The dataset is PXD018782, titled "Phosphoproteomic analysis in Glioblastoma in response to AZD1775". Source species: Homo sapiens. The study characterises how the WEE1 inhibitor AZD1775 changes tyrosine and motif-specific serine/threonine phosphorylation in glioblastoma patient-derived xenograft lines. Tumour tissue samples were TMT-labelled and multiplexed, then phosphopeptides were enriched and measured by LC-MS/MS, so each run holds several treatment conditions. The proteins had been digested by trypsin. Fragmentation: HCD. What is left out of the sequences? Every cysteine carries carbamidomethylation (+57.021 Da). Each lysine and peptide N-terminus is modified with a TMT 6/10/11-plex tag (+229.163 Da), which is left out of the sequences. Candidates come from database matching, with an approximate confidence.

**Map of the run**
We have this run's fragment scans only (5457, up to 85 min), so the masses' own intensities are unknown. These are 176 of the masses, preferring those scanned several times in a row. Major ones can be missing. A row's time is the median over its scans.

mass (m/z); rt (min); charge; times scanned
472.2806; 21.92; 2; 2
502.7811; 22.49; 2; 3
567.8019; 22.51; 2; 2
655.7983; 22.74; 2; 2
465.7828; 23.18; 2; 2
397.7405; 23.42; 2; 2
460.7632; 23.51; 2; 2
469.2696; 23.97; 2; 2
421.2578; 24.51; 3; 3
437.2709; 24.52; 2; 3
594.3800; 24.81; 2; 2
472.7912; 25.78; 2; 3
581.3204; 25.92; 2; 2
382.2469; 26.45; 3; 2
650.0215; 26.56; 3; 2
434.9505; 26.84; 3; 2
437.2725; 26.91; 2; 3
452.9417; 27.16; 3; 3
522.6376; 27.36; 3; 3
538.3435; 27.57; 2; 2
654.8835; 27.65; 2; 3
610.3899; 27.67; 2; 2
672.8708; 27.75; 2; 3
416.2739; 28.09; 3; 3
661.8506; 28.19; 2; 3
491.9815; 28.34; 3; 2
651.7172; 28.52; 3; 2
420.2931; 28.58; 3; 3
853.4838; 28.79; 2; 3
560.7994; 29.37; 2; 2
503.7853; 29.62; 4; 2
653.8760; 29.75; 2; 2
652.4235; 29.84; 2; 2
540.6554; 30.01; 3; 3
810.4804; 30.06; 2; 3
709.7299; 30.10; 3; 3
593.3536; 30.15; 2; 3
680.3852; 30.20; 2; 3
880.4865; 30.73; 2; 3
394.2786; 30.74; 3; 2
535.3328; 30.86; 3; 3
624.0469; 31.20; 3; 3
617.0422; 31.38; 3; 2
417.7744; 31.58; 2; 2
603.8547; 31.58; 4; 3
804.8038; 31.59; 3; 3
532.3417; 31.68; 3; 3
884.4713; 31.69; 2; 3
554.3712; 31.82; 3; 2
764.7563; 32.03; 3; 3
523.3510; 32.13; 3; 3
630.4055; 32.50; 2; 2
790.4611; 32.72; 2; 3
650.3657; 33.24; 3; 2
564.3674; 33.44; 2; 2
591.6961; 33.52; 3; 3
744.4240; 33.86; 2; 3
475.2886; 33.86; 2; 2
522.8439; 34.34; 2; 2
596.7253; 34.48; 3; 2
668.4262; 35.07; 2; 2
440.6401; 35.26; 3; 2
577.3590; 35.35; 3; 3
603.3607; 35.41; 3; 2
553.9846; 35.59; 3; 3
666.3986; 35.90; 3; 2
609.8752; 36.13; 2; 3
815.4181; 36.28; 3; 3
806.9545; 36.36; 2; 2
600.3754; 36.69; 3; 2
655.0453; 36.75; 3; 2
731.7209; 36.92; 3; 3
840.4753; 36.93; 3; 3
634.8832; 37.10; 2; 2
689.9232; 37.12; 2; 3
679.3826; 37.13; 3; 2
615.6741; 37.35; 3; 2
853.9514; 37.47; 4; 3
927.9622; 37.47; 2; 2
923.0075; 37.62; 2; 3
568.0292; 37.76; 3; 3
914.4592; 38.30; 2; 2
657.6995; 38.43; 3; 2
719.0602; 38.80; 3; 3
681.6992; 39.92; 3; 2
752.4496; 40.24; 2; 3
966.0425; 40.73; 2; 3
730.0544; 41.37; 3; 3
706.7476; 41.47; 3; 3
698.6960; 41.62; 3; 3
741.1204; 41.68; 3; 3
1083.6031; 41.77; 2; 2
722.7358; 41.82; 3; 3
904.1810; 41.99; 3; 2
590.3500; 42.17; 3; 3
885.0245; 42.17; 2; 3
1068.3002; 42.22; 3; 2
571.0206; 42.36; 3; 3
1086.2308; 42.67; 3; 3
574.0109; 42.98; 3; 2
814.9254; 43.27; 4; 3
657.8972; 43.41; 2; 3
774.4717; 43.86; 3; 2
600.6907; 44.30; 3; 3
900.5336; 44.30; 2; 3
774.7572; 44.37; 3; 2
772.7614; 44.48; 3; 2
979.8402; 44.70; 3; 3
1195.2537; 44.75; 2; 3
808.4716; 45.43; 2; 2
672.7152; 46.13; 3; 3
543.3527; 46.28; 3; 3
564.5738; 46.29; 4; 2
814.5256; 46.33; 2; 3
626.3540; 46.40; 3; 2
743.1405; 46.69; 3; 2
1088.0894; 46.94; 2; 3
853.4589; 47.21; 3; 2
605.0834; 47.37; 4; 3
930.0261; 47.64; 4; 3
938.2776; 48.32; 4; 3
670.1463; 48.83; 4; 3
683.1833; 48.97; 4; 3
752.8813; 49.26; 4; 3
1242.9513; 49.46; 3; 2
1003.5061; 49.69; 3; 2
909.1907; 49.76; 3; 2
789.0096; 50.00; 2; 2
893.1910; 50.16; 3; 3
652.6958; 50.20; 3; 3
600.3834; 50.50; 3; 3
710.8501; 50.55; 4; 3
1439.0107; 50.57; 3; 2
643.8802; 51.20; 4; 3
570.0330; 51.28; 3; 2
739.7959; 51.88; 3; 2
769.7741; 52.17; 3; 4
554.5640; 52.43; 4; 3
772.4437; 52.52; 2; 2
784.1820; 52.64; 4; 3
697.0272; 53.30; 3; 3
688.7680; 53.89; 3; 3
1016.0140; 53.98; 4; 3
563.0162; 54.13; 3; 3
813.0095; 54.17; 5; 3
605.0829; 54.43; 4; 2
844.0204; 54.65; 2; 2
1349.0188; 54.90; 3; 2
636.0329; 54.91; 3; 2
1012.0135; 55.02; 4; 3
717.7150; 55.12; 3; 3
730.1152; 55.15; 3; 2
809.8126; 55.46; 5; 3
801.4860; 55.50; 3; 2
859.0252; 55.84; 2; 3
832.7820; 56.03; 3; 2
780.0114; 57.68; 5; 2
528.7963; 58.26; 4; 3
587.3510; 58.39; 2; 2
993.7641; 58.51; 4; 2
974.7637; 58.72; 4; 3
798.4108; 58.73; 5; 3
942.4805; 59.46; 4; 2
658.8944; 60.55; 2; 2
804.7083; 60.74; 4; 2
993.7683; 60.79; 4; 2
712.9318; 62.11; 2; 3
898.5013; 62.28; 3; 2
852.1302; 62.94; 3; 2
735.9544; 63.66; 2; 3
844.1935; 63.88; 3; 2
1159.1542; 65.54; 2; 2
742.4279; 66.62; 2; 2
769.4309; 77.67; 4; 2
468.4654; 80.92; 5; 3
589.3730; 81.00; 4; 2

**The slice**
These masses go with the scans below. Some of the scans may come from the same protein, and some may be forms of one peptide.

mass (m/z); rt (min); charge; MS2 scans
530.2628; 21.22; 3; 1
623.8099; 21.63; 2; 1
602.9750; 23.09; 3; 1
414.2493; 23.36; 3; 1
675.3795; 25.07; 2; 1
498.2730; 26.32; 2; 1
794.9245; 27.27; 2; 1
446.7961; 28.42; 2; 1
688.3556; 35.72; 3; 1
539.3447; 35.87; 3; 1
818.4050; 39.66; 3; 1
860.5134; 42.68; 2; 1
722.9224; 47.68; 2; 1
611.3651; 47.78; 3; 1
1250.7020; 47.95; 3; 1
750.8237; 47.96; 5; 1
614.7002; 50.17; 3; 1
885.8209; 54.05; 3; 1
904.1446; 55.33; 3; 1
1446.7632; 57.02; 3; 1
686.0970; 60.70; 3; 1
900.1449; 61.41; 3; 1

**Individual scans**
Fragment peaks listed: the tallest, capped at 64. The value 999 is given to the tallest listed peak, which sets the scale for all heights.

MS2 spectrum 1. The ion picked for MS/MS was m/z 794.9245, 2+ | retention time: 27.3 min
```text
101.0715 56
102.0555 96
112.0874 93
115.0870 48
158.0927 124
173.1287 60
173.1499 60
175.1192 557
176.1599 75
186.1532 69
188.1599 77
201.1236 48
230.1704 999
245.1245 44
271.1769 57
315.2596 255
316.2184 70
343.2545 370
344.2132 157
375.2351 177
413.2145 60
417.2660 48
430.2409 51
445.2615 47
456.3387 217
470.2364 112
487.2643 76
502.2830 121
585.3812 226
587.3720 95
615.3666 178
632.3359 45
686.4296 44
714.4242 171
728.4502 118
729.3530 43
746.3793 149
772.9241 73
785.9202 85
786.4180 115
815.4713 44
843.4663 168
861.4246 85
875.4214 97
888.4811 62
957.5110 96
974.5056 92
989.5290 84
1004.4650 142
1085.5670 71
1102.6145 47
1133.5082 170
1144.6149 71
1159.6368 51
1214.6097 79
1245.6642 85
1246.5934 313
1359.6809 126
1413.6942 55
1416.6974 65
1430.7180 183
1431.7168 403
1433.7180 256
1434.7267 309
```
Call: LLEEENQESLR
Match probability: 99%
Fragment ions: [(101.0715, "imm Q"), (102.0555, "imm E"), (112.0874, "imm R-NH3"), (158.0927, "y1-NH3"), (173.1287, "internal-SL-CO"), (175.1192, "y1"), (201.1236, "internal-SL"), (230.1704, "whole tag"), (271.1769, "y2-NH3"), (315.2596, "a1"), (343.2545, "b1"), (375.2351, "y3"), (456.3387, "b2"), (585.3812, "b3"), (632.3359, "y5"), (686.4296, "a4"), (714.4242, "b4"), (729.3530, "y6-NH3"), (746.3793, "y6"), (785.9202, "precursor-H2O²⁺"), (786.4180, "precursor-H2O²⁺ 13C"), (815.4713, "a5"), (843.4663, "b5"), (875.4214, "y7"), (957.5110, "b6"), (1004.4650, "y8"), (1085.5670, "b7"), (1133.5082, "y9"), (1214.6097, "b8"), (1246.5934, "y10")]
Probable co-eluting peptide: NTGIICTIGPASR (2+, m/z 794.94): y4 430.2409, b2 445.2615, y5 487.2643, b3 502.2830, b4 615.3666, b5 728.4502, y8 861.4246, b6 888.4811, y9 974.5056, b7 989.5290, b8 1102.6145, y11 1144.6149, b9 1159.6368, y12 1245.6642

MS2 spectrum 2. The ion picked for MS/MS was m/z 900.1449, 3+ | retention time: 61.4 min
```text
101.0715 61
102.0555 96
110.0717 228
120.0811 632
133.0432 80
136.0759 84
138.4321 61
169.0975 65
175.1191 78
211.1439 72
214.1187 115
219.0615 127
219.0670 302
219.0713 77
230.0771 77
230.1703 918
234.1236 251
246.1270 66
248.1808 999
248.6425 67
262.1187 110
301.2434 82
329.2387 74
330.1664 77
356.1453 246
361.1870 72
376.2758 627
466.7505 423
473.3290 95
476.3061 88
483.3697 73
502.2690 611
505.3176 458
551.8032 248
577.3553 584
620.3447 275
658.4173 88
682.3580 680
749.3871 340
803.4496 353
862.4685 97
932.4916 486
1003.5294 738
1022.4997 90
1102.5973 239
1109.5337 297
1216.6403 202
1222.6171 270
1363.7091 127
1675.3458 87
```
Call: VFTPEEAVNFILSCLEDEK
Match probability: 99%
Fragment ions: [(102.0555, "imm E"), (120.0811, "imm F"), (133.0432, "imm C(cam)"), (214.1187, "internal-VN"), (230.1703, "whole tag"), (234.1236, "internal-NF-CO"), (262.1187, "internal-NF"), (301.2434, "a1"), (329.2387, "b1"), (356.1453, "internal-PEE"), (361.1870, "internal-VNF"), (376.2758, "y1"), (476.3061, "b2"), (505.3176, "y2"), (577.3553, "b3"), (620.3447, "y3"), (749.3871, "y4"), (803.4496, "b5"), (862.4685, "y5"), (932.4916, "b6"), (1003.5294, "b7"), (1022.4997, "y6"), (1102.5973, "b8"), (1109.5337, "y7"), (1216.6403, "b9"), (1222.6171, "y8"), (1363.7091, "b10")]

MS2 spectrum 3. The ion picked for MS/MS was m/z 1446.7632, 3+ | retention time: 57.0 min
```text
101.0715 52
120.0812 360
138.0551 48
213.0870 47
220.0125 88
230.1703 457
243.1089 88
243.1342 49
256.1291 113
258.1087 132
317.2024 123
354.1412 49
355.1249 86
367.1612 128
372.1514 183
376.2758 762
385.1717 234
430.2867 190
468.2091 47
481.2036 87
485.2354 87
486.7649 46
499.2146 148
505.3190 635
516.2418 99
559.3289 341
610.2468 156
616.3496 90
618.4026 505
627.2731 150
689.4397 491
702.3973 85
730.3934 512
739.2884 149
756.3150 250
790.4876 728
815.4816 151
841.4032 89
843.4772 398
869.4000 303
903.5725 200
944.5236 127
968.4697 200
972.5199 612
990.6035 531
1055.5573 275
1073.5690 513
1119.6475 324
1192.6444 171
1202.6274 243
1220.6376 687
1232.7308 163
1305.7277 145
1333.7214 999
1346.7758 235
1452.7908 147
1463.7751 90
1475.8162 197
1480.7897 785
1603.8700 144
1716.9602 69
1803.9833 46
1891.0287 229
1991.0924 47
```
Call: SLEGNLETFLFPGTENQELVSSLQENLESLTALEK
Match probability: 99%
Fragment ions: [(101.0715, "imm Q"), (120.0812, "imm F"), (230.1703, "whole tag"), (243.1089, "internal-NQ"), (243.1342, "internal-LE"), (256.1291, "internal-PGT"), (258.1087, "internal-QE"), (317.2024, "b1"), (354.1412, "internal-ENQ-H2O"), (372.1514, "internal-ENQ"), (376.2758, "y1"), (385.1717, "internal-PGTE"), (430.2867, "b2"), (485.2354, "internal-NQEL"), (499.2146, "internal-PGTEN"), (505.3190, "y2"), (559.3289, "b3"), (616.3496, "b4"), (618.4026, "y3"), (627.2731, "internal-PGTENQ"), (689.4397, "y4"), (702.3973, "a5"), (730.3934, "b5"), (790.4876, "y5"), (815.4816, "a6"), (843.4772, "b6"), (903.5725, "y6"), (944.5236, "a7"), (972.5199, "b7"), (990.6035, "y7"), (1055.5573, "b8-H2O"), (1073.5690, "b8"), (1119.6475, "y8"), (1192.6444, "a9"), (1202.6274, "b9-H2O"), (1220.6376, "b9"), (1232.7308, "y9"), (1305.7277, "a10"), (1333.7214, "b10"), (1346.7758, "y10"), (1452.7908, "a11"), (1463.7751, "b11-NH3"), (1475.8162, "y11"), (1480.7897, "b11"), (1603.8700, "y12"), (1716.9602, "y13"), (1803.9833, "y14"), (1891.0287, "y15")]

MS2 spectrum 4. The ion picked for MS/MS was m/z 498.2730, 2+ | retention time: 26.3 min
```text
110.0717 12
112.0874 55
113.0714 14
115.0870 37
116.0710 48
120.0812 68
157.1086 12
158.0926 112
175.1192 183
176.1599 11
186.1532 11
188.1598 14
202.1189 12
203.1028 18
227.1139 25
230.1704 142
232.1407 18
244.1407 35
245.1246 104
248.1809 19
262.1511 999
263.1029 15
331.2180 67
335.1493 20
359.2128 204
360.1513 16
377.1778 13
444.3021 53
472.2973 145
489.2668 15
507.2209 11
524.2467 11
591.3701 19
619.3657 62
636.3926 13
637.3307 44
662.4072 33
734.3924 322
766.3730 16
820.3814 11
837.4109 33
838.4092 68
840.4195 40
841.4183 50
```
Call: unidentified

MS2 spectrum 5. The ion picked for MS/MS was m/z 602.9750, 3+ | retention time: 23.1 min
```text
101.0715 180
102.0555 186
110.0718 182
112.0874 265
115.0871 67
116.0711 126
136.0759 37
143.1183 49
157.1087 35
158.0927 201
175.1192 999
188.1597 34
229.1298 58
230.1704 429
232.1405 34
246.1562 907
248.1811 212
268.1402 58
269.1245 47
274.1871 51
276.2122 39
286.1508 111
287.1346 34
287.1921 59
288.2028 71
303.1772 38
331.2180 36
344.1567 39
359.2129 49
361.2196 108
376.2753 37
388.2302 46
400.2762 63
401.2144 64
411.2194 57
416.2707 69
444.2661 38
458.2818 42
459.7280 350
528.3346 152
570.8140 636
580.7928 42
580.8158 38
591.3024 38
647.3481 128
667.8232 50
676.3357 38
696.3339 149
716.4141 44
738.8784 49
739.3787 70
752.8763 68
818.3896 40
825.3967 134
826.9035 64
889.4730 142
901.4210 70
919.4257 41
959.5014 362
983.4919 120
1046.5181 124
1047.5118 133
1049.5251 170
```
Call: SSGGREDLESSGLQR
Match probability: 70%
Next best: something unlisted, probability 30%
Fragment ions: [(101.0715, "imm Q"), (102.0555, "imm E"), (112.0874, "imm R-NH3"), (157.1087, "y1-H2O"), (158.0927, "y1-NH3"), (175.1192, "y1"), (230.1704, "whole tag"), (286.1508, "y2-NH3"), (303.1772, "y2"), (459.7280, "b7²⁺"), (580.7928, "b9²⁺"), (647.3481, "y6"), (667.8232, "b11²⁺"), (696.3339, "b12²⁺"), (752.8763, "b13²⁺"), (889.4730, "y8"), (901.4210, "b7-NH3")]

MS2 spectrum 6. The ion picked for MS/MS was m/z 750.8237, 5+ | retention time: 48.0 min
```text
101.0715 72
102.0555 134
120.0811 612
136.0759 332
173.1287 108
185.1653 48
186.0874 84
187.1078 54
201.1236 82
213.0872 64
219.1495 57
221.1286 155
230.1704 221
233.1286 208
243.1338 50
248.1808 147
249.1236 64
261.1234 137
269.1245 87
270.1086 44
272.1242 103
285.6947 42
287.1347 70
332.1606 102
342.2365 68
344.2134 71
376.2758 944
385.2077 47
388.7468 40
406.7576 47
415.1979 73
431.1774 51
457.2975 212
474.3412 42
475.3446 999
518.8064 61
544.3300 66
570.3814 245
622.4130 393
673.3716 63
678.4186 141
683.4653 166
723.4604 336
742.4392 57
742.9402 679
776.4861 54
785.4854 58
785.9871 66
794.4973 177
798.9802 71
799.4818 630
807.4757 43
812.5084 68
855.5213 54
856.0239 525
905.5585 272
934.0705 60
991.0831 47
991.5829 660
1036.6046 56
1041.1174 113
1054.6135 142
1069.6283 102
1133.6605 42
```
Call: NIILEEGKEILVGDVGQTVDDPYATFVK
Match probability: 99%
Fragment ions: [(101.0715, "imm Q"), (102.0555, "imm E"), (120.0811, "imm F"), (136.0759, "imm Y"), (173.1287, "internal-TV-CO"), (186.0874, "internal-GQ"), (201.1236, "internal-TV"), (213.0872, "internal-DP"), (221.1286, "internal-TF-CO"), (230.1704, "whole tag"), (233.1286, "internal-PY-CO"), (243.1338, "internal-LE"), (249.1236, "internal-TF"), (261.1234, "internal-PY"), (269.1245, "internal-GQT-H2O"), (272.1242, "internal-VGD"), (287.1347, "internal-GQT"), (332.1606, "internal-PYA"), (344.2134, "b1"), (376.2758, "y1"), (385.2077, "internal-LVGD"), (388.7468, "y5-H2O²⁺"), (431.1774, "internal-TVDD"), (457.2975, "b2"), (475.3446, "y2"), (518.8064, "y7-H2O²⁺"), (544.3300, "internal-EGK"), (570.3814, "b3"), (622.4130, "y3"), (673.3716, "internal-EEGK"), (678.4186, "b8²⁺"), (683.4653, "b4"), (723.4604, "y4"), (742.9402, "b9²⁺"), (776.4861, "y5-H2O"), (794.4973, "y5"), (799.4818, "b10²⁺"), (812.5084, "b5"), (856.0239, "b11²⁺"), (905.5585, "b12²⁺"), (934.0705, "b13²⁺"), (991.5829, "b14²⁺"), (1036.6046, "y7-H2O"), (1041.1174, "b15²⁺"), (1054.6135, "y7"), (1069.6283, "b16²⁺"), (1133.6605, "b17²⁺")]

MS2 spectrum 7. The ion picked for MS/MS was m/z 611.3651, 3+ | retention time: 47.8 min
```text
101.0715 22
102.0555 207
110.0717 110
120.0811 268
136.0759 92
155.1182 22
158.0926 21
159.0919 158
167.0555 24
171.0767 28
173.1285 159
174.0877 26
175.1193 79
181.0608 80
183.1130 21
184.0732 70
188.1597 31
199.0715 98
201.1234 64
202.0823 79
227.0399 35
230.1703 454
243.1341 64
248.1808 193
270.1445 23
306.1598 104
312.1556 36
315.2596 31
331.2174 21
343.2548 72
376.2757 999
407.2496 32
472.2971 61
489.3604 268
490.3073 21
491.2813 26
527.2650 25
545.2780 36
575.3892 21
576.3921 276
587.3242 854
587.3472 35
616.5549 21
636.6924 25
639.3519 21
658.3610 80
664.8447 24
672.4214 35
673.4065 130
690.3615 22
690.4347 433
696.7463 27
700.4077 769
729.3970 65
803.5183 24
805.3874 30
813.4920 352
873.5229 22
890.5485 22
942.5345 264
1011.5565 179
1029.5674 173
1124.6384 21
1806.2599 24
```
Call: LEDILESINSIK
Match probability: 99%
Fragment ions: [(102.0555, "imm E"), (173.1285, "internal-SI-CO"), (174.0877, "internal-NS-CO"), (183.1130, "internal-SI-H2O"), (184.0732, "internal-NS-H2O"), (201.1234, "internal-SI"), (202.0823, "internal-NS"), (230.1703, "whole tag"), (243.1341, "internal-LE"), (315.2596, "a1"), (343.2548, "b1"), (376.2757, "y1"), (472.2971, "b2"), (489.3604, "y2"), (576.3921, "y3"), (587.3242, "b3"), (672.4214, "y4-H2O"), (673.4065, "y4-NH3"), (690.4347, "y4"), (700.4077, "b4"), (803.5183, "y5"), (813.4920, "b5"), (873.5229, "y6-NH3"), (890.5485, "y6"), (942.5345, "b6"), (1011.5565, "b7-H2O"), (1029.5674, "b7"), (1124.6384, "b8-H2O")]

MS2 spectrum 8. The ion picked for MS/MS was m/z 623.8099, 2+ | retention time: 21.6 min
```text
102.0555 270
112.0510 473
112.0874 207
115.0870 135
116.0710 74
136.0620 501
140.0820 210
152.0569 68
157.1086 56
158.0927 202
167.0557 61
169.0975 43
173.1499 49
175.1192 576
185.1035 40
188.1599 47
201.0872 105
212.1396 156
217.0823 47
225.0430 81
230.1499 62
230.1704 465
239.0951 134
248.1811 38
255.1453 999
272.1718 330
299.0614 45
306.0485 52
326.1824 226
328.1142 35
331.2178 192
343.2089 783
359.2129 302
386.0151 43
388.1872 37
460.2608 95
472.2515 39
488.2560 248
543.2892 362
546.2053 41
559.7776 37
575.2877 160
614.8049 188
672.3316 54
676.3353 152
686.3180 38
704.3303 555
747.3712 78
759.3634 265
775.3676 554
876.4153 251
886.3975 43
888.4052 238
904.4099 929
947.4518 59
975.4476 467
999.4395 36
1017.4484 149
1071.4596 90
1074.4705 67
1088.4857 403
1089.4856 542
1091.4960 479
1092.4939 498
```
Call: EESEAEAPR
Match probability: 99%
Fragment ions: [(102.0555, "imm E"), (112.0874, "imm R-NH3"), (157.1086, "y1-H2O"), (158.0927, "y1-NH3"), (169.0975, "internal-AP"), (175.1192, "y1"), (201.0872, "internal-EA"), (217.0823, "internal-ES"), (230.1704, "whole tag"), (255.1453, "y2-NH3"), (272.1718, "y2"), (326.1824, "y3-NH3"), (331.2178, "a1"), (343.2089, "y3"), (359.2129, "b1"), (460.2608, "a2"), (472.2515, "y4"), (488.2560, "b2"), (543.2892, "y5"), (575.2877, "b3"), (614.8049, "precursor-H2O²⁺"), (672.3316, "y6"), (676.3353, "a4"), (686.3180, "b4-H2O"), (704.3303, "b4"), (747.3712, "a5"), (759.3634, "y7"), (775.3676, "b5"), (876.4153, "a6"), (886.3975, "b6-H2O"), (888.4052, "y8"), (904.4099, "b6"), (947.4518, "a7"), (975.4476, "b7")]

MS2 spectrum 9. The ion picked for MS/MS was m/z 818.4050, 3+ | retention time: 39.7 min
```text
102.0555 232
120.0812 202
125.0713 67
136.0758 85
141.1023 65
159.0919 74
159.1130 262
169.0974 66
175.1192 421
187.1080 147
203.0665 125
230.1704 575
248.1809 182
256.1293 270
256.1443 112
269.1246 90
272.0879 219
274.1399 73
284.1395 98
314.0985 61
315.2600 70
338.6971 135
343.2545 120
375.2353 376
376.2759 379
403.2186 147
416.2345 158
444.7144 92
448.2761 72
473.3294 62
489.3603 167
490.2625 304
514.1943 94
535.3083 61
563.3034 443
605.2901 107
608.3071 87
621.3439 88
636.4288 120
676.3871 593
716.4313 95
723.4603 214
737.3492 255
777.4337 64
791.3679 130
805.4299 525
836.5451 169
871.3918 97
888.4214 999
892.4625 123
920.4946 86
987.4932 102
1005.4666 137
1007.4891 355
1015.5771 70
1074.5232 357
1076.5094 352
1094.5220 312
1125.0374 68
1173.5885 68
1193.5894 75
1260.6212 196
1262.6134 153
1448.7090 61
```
Call: GEFLESDSVSVSVPWDDSLR
Match probability: 99%
Fragment ions: [(102.0555, "imm E"), (120.0812, "imm F"), (159.0919, "imm W"), (159.1130, "internal-SV-CO"), (169.0974, "internal-SV-H2O"), (175.1192, "y1"), (187.1080, "internal-SV"), (203.0665, "internal-SD"), (230.1704, "whole tag"), (256.1293, "internal-SVS-H2O"), (256.1443, "internal-PW-CO"), (274.1399, "internal-SVS"), (284.1395, "internal-PW"), (375.2353, "y3"), (416.2345, "b2"), (444.7144, "y7²⁺"), (490.2625, "y4"), (514.1943, "internal-PWDD"), (535.3083, "a3"), (563.3034, "b3"), (605.2901, "y5"), (676.3871, "b4"), (777.4337, "a5"), (791.3679, "y6"), (805.4299, "b5"), (871.3918, "y7-NH3"), (888.4214, "y7"), (892.4625, "b6"), (987.4932, "y8"), (1007.4891, "b7"), (1074.5232, "y9"), (1076.5094, "b8-H2O"), (1094.5220, "b8"), (1173.5885, "y10"), (1193.5894, "b9"), (1260.6212, "y11"), (1262.6134, "b10-H2O"), (1448.7090, "b12-H2O")]

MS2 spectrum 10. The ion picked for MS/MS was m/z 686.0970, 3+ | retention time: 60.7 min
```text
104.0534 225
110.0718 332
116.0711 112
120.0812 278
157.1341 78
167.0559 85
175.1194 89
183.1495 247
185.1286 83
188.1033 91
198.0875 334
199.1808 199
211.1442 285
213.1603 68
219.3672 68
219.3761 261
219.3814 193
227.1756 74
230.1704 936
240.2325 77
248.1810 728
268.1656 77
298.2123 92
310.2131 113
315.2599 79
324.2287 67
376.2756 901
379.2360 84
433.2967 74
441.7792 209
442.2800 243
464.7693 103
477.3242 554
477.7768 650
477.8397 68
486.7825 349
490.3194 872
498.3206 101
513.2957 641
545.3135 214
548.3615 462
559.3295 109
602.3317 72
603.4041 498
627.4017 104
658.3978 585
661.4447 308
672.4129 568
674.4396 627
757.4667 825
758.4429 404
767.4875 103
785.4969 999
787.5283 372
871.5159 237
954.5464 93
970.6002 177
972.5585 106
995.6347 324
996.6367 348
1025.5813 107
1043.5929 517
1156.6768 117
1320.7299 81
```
Call: LSDLVNTAILIALNK
Match probability: 99%
Fragment ions: [(230.1704, "whole tag"), (298.2123, "internal-AIL"), (315.2599, "a1"), (376.2756, "y1"), (490.3194, "y2"), (545.3135, "b3"), (603.4041, "y3"), (658.3978, "b4"), (674.4396, "y4"), (757.4667, "b5"), (787.5283, "y5"), (871.5159, "b6"), (954.5464, "b7-H2O"), (972.5585, "b7"), (1025.5813, "b8-H2O"), (1043.5929, "b8"), (1156.6768, "b9")]

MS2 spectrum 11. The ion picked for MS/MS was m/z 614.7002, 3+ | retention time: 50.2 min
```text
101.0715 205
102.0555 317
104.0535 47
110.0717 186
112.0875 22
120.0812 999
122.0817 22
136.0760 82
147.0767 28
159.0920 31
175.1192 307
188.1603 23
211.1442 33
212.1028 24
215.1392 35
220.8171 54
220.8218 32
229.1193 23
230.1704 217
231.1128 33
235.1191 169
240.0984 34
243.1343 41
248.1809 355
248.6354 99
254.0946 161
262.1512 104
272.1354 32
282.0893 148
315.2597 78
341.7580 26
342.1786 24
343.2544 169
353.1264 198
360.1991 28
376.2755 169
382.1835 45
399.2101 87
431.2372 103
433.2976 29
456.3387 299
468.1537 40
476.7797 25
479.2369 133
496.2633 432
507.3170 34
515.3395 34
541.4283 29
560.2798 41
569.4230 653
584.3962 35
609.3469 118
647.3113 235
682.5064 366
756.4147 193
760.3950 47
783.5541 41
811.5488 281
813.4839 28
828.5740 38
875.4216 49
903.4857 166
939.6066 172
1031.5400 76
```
Call: ILLLEQFFLPHSR
Match probability: 99%
Fragment ions: [(101.0715, "imm Q"), (102.0555, "imm E"), (110.0717, "imm H"), (112.0875, "imm R-NH3"), (120.0812, "imm F"), (175.1192, "y1"), (211.1442, "internal-LP"), (215.1392, "internal-LE-CO"), (230.1704, "whole tag"), (235.1191, "internal-PH"), (243.1343, "internal-LE"), (248.6354, "y4²⁺"), (262.1512, "y2"), (315.2597, "a1"), (343.2544, "b1"), (382.1835, "y3-NH3"), (399.2101, "y3"), (456.3387, "b2"), (479.2369, "y4-NH3"), (496.2633, "y4"), (541.4283, "a3"), (569.4230, "b3"), (609.3469, "y5"), (682.5064, "b4"), (756.4147, "y6"), (783.5541, "a5"), (811.5488, "b5"), (903.4857, "y7"), (939.6066, "b6"), (1031.5400, "y8")]

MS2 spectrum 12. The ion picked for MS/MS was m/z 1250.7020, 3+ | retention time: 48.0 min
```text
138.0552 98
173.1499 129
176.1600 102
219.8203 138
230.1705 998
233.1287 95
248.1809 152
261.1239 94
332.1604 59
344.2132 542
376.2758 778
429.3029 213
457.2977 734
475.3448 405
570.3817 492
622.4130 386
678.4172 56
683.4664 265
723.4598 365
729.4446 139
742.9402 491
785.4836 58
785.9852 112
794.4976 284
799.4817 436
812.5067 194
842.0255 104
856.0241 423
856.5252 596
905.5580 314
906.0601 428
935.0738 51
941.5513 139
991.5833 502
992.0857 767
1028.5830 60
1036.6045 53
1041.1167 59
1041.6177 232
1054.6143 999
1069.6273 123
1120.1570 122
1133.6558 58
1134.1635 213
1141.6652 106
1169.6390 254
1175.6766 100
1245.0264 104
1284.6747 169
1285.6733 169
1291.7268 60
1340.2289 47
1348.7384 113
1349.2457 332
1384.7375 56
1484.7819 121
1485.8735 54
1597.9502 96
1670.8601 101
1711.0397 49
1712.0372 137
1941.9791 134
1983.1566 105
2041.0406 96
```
Same neutral mass as scan 6, at another charge and at about the same time. Shared peaks include that scan's b16²⁺, b17²⁺, y1, y2, y3, y4, y5 and y7.
Call: NIILEEGKEILVGDVGQTVDDPYATFVK
Match probability: 99%
Fragment ions: [(230.1705, "whole tag"), (233.1287, "internal-PY-CO"), (261.1239, "internal-PY"), (332.1604, "internal-PYA"), (344.2132, "b1"), (376.2758, "y1"), (429.3029, "a2"), (457.2977, "b2"), (475.3448, "y2"), (570.3817, "b3"), (622.4130, "y3"), (678.4172, "b8²⁺"), (683.4664, "b4"), (723.4598, "y4"), (742.9402, "b9²⁺"), (794.4976, "y5"), (799.4817, "b10²⁺"), (812.5067, "b5"), (856.0241, "b11²⁺"), (856.5252, "b11²⁺ 13C"), (905.5580, "b12²⁺"), (906.0601, "b12²⁺ 13C"), (941.5513, "b6"), (991.5833, "b14²⁺"), (992.0857, "b14²⁺ 13C"), (1036.6045, "y7-H2O"), (1041.1167, "b15²⁺"), (1054.6143, "y7"), (1069.6273, "b16²⁺"), (1133.6558, "b17²⁺"), (1169.6390, "y8"), (1175.6766, "b18-NH3²⁺"), (1245.0264, "precursor-NH3³⁺"), (1284.6747, "y9"), (1285.6733, "y9 13C"), (1340.2289, "b21-NH3²⁺"), (1348.7384, "b21²⁺"), (1349.2457, "b21²⁺ 13C"), (1484.7819, "y11"), (1597.9502, "b10"), (1711.0397, "b11")]

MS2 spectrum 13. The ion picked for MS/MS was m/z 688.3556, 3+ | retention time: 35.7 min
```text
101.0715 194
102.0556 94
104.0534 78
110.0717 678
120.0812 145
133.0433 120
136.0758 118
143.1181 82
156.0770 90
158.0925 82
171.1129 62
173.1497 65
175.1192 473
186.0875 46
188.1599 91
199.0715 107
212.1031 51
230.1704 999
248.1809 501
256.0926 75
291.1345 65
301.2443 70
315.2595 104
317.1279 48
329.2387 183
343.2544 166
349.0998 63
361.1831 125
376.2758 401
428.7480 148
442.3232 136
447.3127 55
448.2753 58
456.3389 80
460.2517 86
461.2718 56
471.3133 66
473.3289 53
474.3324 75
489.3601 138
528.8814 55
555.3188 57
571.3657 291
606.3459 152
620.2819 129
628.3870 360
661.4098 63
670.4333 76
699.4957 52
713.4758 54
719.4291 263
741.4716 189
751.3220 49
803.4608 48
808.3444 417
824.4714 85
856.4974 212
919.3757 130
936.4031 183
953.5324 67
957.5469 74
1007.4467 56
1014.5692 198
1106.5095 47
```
Call: VIEGLDTGLQGMCVGER
Match probability: 99%
Fragment ions: [(101.0715, "imm Q"), (102.0556, "imm E"), (104.0534, "imm M"), (133.0433, "imm C(cam)"), (158.0925, "y1-NH3"), (175.1192, "y1"), (230.1704, "whole tag"), (301.2443, "a1"), (317.1279, "internal-QGM"), (329.2387, "b1"), (349.0998, "internal-GMC"), (361.1831, "y3"), (442.3232, "b2"), (460.2517, "y4"), (571.3657, "b3"), (620.2819, "y5"), (628.3870, "b4"), (713.4758, "a5"), (741.4716, "b5"), (751.3220, "y6"), (808.3444, "y7"), (856.4974, "b6"), (919.3757, "y8-NH3"), (936.4031, "y8"), (957.5469, "b7"), (1014.5692, "b8"), (1106.5095, "y10")]

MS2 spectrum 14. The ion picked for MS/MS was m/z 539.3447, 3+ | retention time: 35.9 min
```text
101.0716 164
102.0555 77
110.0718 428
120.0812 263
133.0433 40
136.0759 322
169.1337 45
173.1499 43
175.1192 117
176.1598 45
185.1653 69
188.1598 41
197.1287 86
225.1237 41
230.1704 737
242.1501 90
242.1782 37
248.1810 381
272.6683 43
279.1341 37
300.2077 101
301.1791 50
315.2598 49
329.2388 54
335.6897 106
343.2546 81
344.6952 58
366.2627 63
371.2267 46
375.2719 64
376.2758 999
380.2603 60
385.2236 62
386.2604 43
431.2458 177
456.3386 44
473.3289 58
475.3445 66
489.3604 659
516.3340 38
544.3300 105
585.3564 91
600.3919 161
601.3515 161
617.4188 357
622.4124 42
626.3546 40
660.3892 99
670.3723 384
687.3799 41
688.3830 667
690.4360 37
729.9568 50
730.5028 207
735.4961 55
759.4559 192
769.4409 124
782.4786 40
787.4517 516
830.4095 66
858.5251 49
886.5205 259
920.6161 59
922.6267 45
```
Call: SNLGSVVLQLK
Match probability: 99%
Fragment ions: [(101.0716, "imm Q"), (230.1704, "whole tag"), (242.1501, "internal-LQ"), (376.2758, "y1"), (431.2458, "b2"), (489.3604, "y2"), (516.3340, "a3"), (544.3300, "b3"), (600.3919, "y3-NH3"), (601.3515, "b4"), (617.4188, "y3"), (660.3892, "a5"), (670.3723, "b5-H2O"), (688.3830, "b5"), (730.5028, "y4"), (759.4559, "a6"), (769.4409, "b6-H2O"), (787.4517, "b6"), (858.5251, "a7"), (886.5205, "b7")]

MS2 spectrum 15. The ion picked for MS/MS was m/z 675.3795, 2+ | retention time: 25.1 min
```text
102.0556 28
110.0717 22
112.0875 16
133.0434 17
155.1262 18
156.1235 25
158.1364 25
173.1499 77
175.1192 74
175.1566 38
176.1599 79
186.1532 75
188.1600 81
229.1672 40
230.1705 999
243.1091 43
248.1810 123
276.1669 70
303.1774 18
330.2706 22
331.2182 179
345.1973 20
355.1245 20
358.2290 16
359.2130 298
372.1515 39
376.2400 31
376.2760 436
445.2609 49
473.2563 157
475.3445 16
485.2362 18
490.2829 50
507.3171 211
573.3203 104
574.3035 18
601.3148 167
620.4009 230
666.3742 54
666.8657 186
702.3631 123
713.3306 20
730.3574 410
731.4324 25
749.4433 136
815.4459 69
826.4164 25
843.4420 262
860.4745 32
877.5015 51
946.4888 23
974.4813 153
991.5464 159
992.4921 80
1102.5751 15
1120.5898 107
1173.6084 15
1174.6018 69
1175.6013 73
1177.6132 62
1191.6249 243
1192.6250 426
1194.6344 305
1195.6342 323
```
Call: ENQELMK
Match probability: 99%
Fragment ions: [(102.0556, "imm E"), (230.1705, "whole tag"), (243.1091, "internal-NQ"), (331.2182, "a1"), (359.2130, "b1"), (372.1515, "internal-NQE"), (376.2760, "y1"), (445.2609, "a2"), (473.2563, "b2"), (485.2362, "internal-NQEL"), (507.3171, "y2"), (573.3203, "a3"), (601.3148, "b3"), (620.4009, "y3"), (666.3742, "precursor-H2O²⁺"), (666.8657, "precursor-NH3²⁺"), (702.3631, "a4"), (713.3306, "b4-NH3"), (730.3574, "b4"), (731.4324, "y4-H2O"), (749.4433, "y4"), (815.4459, "a5"), (826.4164, "b5-NH3"), (843.4420, "b5"), (860.4745, "y5-NH3"), (877.5015, "y5"), (946.4888, "a6"), (974.4813, "b6"), (991.5464, "y6")]

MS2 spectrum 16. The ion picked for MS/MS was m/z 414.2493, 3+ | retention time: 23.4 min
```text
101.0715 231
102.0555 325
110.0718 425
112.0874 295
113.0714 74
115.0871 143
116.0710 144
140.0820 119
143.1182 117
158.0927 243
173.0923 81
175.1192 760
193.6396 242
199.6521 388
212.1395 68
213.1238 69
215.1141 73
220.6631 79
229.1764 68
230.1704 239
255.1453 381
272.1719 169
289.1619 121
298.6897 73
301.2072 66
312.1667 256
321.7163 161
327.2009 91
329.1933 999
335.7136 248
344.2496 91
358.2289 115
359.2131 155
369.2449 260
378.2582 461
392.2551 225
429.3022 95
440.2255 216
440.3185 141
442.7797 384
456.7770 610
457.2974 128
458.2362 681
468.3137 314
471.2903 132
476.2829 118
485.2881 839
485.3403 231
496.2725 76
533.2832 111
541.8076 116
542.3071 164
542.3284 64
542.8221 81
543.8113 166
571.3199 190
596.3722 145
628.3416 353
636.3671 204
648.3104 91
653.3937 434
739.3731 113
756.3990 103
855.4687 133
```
Call: RVQGLEGPR
Match probability: 99%
Fragment ions: [(101.0715, "imm Q"), (102.0555, "imm E"), (112.0874, "imm R-NH3"), (158.0927, "y1-NH3"), (175.1192, "y1"), (193.6396, "b1²⁺"), (230.1704, "whole tag"), (255.1453, "y2-NH3"), (272.1719, "y2"), (298.6897, "b3-NH3²⁺"), (312.1667, "y3-NH3"), (327.2009, "b4-NH3²⁺"), (329.1933, "y3"), (335.7136, "b4²⁺"), (392.2551, "b5²⁺"), (440.2255, "y4-H2O"), (456.7770, "b6²⁺"), (458.2362, "y4"), (468.3137, "b2-NH3"), (476.2829, "b7-H2O²⁺"), (485.2881, "b7²⁺"), (485.3403, "b2"), (571.3199, "y5"), (596.3722, "b3-NH3"), (628.3416, "y6"), (653.3937, "b4-NH3"), (739.3731, "y7-NH3"), (756.3990, "y7"), (855.4687, "y8")]

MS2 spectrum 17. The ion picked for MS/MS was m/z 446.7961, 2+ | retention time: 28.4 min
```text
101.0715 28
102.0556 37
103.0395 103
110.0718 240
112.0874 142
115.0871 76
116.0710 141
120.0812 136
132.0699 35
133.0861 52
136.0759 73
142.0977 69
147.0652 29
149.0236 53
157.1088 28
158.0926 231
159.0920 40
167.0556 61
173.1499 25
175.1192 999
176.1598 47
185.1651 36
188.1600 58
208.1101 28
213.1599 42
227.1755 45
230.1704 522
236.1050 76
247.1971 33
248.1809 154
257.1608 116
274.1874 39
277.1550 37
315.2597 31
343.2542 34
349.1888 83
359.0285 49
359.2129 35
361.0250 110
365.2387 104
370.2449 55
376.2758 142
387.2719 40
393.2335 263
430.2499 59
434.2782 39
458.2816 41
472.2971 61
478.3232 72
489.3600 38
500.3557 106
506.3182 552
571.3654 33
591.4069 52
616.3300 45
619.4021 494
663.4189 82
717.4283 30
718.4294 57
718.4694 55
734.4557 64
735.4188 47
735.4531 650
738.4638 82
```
Call: unidentified

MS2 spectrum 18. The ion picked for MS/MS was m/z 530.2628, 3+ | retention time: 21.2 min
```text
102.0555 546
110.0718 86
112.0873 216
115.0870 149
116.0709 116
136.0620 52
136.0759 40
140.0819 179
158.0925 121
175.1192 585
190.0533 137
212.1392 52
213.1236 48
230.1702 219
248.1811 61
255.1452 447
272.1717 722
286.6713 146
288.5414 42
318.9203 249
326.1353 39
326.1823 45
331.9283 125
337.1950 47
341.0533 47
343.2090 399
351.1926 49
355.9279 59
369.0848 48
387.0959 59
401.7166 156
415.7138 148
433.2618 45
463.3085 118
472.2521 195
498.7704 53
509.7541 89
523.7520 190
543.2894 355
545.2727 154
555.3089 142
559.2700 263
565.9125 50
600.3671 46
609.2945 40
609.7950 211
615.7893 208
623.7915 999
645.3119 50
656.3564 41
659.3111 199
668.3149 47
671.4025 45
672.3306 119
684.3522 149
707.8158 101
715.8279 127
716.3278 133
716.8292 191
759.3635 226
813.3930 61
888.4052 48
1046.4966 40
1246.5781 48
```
Compared with scan 8, the neutral mass is about 342.16 Da heavier. Shared peaks include that scan's y1, y2, y3, y4, y5, y6, y7 and y8. Shifted by that mass: that scan's b4 to 1046.4966 (b7 here), b6 to 1246.5781 (b9 here).
Call: EGREESEAEAPR
Match probability: 99%
Fragment ions: [(102.0555, "imm E"), (112.0873, "imm R-NH3"), (158.0925, "y1-NH3"), (175.1192, "y1"), (230.1702, "whole tag"), (255.1452, "y2-NH3"), (272.1717, "y2"), (286.6713, "b3²⁺"), (326.1823, "y3-NH3"), (343.2090, "y3"), (351.1926, "b4²⁺"), (415.7138, "b5²⁺"), (472.2521, "y4"), (523.7520, "b7²⁺"), (543.2894, "y5"), (555.3089, "b3-NH3"), (559.2700, "b8²⁺"), (615.7893, "y11²⁺"), (623.7915, "b9²⁺"), (659.3111, "b10²⁺"), (672.3306, "y6"), (684.3522, "b4-NH3"), (759.3635, "y7"), (813.3930, "b5-NH3"), (888.4052, "y8"), (1046.4966, "b7"), (1246.5781, "b9")]

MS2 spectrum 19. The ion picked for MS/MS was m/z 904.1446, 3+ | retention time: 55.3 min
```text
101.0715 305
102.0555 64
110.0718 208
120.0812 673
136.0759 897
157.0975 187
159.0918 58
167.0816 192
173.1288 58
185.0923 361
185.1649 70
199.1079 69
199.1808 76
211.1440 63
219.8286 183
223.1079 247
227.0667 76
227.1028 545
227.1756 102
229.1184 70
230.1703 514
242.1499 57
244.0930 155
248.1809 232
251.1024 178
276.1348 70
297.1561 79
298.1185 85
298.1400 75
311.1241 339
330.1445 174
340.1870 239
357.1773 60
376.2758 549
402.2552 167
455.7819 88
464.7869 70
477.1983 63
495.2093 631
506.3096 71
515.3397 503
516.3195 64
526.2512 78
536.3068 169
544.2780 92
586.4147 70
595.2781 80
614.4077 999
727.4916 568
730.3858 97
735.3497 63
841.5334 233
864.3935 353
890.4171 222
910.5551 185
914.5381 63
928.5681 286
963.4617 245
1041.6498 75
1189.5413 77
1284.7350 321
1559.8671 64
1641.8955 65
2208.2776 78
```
Call: ATLVLNSLQDFQPELFGLPSYE
Match probability: 99%
Fragment ions: [(101.0715, "imm Q"), (102.0555, "imm E"), (120.0812, "imm F"), (136.0759, "imm Y"), (157.0975, "internal-PS-CO"), (167.0816, "internal-PS-H2O"), (185.0923, "internal-PS"), (199.1079, "internal-PE-CO"), (211.1440, "internal-LP"), (223.1079, "internal-SY-CO"), (227.1028, "internal-PE"), (230.1703, "whole tag"), (242.1499, "internal-LQ"), (244.0930, "internal-QD"), (251.1024, "internal-SY"), (276.1348, "internal-FQ"), (311.1241, "y2"), (340.1870, "internal-PEL"), (357.1773, "internal-LQD"), (402.2552, "b2"), (477.1983, "y4-H2O"), (495.2093, "y4"), (515.3397, "b3"), (544.2780, "internal-PELFG"), (586.4147, "a4"), (614.4077, "b4"), (727.4916, "b5"), (841.5334, "b6"), (910.5551, "b7-H2O"), (928.5681, "b7"), (1041.6498, "b8"), (1284.7350, "b10"), (1559.8671, "b12")]

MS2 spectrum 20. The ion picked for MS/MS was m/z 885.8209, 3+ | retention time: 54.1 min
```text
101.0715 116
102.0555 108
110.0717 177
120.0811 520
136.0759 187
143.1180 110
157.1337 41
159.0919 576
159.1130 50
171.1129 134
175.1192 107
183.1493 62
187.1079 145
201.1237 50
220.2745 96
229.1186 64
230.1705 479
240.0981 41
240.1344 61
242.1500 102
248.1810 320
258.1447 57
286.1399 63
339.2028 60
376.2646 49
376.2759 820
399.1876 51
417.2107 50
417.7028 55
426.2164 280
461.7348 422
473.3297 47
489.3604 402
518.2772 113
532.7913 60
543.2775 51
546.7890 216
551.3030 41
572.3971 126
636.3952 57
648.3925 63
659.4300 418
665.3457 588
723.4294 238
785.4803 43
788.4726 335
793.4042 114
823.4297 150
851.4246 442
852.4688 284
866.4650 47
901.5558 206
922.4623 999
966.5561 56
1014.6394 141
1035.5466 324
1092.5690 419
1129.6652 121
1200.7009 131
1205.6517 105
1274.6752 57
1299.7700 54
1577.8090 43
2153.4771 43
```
Call: GYTNWAIGLSVADLIESM[Oxidation]LK
Match probability: 99%
Fragment ions: [(102.0555, "imm E"), (136.0759, "imm Y"), (143.1180, "internal-IG-CO"), (159.0919, "imm W"), (159.1130, "internal-SV-CO"), (171.1129, "internal-IG"), (187.1079, "internal-SV"), (201.1237, "internal-LS"), (229.1186, "internal-DL"), (230.1705, "whole tag"), (240.1344, "internal-GLS-H2O"), (242.1500, "internal-AIG"), (258.1447, "internal-GLS"), (286.1399, "internal-VAD"), (376.2759, "y1"), (489.3604, "y2"), (551.3030, "b3"), (572.3971, "y3-CH4SO"), (636.3952, "y3"), (659.4300, "y4-CH4SO"), (665.3457, "b4"), (723.4294, "y4"), (788.4726, "y5-CH4SO"), (823.4297, "a5"), (851.4246, "b5"), (852.4688, "y5"), (901.5558, "y6-CH4SO"), (922.4623, "b6"), (1014.6394, "y7-CH4SO"), (1035.5466, "b7"), (1092.5690, "b8"), (1129.6652, "y8-CH4SO"), (1200.7009, "y9-CH4SO"), (1205.6517, "b9"), (1274.6752, "b10-H2O"), (1299.7700, "y10-CH4SO"), (1577.8090, "b13")]

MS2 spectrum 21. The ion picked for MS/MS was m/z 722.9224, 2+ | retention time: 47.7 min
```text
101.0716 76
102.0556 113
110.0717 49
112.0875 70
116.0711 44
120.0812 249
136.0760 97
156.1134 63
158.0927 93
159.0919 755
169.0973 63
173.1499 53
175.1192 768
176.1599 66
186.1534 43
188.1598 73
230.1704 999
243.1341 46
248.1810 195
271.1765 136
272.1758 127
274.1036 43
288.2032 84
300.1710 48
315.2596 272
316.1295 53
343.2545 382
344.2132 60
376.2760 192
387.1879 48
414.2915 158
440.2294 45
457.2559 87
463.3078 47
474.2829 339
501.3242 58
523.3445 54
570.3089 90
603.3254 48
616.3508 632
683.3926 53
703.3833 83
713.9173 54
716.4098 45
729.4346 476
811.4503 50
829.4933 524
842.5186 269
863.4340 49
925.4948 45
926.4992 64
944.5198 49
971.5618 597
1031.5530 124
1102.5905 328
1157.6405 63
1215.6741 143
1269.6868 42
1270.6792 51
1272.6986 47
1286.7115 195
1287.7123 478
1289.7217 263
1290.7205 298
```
Call: LASDLLEWIR
Match probability: 99%
Fragment ions: [(102.0556, "imm E"), (112.0875, "imm R-NH3"), (158.0927, "y1-NH3"), (159.0919, "imm W"), (175.1192, "y1"), (230.1704, "whole tag"), (243.1341, "internal-LE"), (271.1765, "y2-NH3"), (272.1758, "internal-WI-CO"), (274.1036, "internal-ASD"), (288.2032, "y2"), (300.1710, "internal-WI"), (315.2596, "a1"), (316.1295, "internal-EW"), (343.2545, "b1"), (387.1879, "internal-ASDL"), (414.2915, "b2"), (457.2559, "y3-NH3"), (474.2829, "y3"), (501.3242, "b3"), (603.3254, "y4"), (616.3508, "b4"), (713.9173, "precursor-H2O²⁺"), (716.4098, "y5"), (729.4346, "b5"), (829.4933, "y6"), (842.5186, "b6"), (944.5198, "y7"), (971.5618, "b7"), (1031.5530, "y8"), (1102.5905, "y9"), (1157.6405, "b8")]

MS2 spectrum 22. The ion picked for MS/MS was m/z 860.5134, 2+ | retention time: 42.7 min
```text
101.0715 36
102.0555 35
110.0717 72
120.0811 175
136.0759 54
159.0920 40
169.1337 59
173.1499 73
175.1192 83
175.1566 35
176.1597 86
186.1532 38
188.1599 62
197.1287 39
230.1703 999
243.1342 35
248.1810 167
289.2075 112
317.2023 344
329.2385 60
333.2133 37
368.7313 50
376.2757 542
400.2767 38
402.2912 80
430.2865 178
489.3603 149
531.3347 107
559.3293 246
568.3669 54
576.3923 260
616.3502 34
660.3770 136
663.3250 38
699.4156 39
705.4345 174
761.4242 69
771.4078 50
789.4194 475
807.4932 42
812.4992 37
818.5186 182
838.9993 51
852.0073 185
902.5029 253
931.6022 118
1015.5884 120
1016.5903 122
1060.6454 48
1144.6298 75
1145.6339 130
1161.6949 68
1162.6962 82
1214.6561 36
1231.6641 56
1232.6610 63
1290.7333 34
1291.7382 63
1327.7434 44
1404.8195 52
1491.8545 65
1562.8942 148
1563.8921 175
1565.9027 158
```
Call: SLETEILESLK
Match probability: 99%
Fragment ions: [(102.0555, "imm E"), (230.1703, "whole tag"), (243.1342, "internal-LE"), (289.2075, "a1"), (317.2023, "b1"), (376.2757, "y1"), (402.2912, "a2"), (430.2865, "b2"), (489.3603, "y2"), (531.3347, "a3"), (559.3293, "b3"), (576.3923, "y3"), (660.3770, "b4"), (705.4345, "y4"), (761.4242, "a5"), (771.4078, "b5-H2O"), (789.4194, "b5"), (818.5186, "y5"), (902.5029, "b6"), (931.6022, "y6"), (1015.5884, "b7"), (1016.5903, "b7 13C"), (1060.6454, "y7"), (1144.6298, "b8"), (1161.6949, "y8"), (1162.6962, "y8 13C"), (1231.6641, "b9"), (1232.6610, "b9 13C"), (1290.7333, "y9")]

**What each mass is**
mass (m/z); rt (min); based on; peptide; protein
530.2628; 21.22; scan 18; EGREESEAEAPR; NES
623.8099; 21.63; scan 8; EESEAEAPR; NES
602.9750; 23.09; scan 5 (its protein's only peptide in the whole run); SSGGREDLESSGLQR (uncertain); JPT1, if the peptide is right (rests on one peptide)
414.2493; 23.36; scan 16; RVQGLEGPR; NES
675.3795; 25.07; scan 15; ENQELMK; NES
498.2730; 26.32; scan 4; not assigned; -
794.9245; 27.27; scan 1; LLEEENQESLR; NES
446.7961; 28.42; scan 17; not assigned; -
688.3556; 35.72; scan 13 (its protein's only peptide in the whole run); VIEGLDTGLQGMCVGER; FKBP10 (rests on one peptide)
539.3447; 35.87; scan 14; SNLGSVVLQLK; DHX15
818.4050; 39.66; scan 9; GEFLESDSVSVSVPWDDSLR; NES
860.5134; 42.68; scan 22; SLETEILESLK; NES
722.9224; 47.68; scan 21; LASDLLEWIR; ACTN4 (or a close relative)
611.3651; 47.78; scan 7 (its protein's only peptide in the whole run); LEDILESINSIK; TMED5 (rests on one peptide)
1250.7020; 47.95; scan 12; NIILEEGKEILVGDVGQTVDDPYATFVK; CFL1
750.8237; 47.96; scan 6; NIILEEGKEILVGDVGQTVDDPYATFVK; CFL1
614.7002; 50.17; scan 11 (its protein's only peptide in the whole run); ILLLEQFFLPHSR; PIPOX (rests on one peptide)
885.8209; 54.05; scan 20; GYTNWAIGLSVADLIESM[Oxidation]LK; LDHB
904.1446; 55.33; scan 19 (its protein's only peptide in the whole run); ATLVLNSLQDFQPELFGLPSYE; PUDP (rests on one peptide)
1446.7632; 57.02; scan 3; SLEGNLETFLFPGTENQELVSSLQENLESLTALEK; NES
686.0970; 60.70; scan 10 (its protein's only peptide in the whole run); LSDLVNTAILIALNK; NUP133 (rests on one peptide)
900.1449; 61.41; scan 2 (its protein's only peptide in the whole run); VFTPEEAVNFILSCLEDEK; ILKAP (rests on one peptide)

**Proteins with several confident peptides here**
- Scans 1, 3, 8, 9, 15, 16, 18 and 22: 8 peptides of Nestin (NES, P48681). These scans cover residues 631-672, 820-830, 883-893, 1133-1141, 1170-1181 and 1455-1474 of its 1621 residues.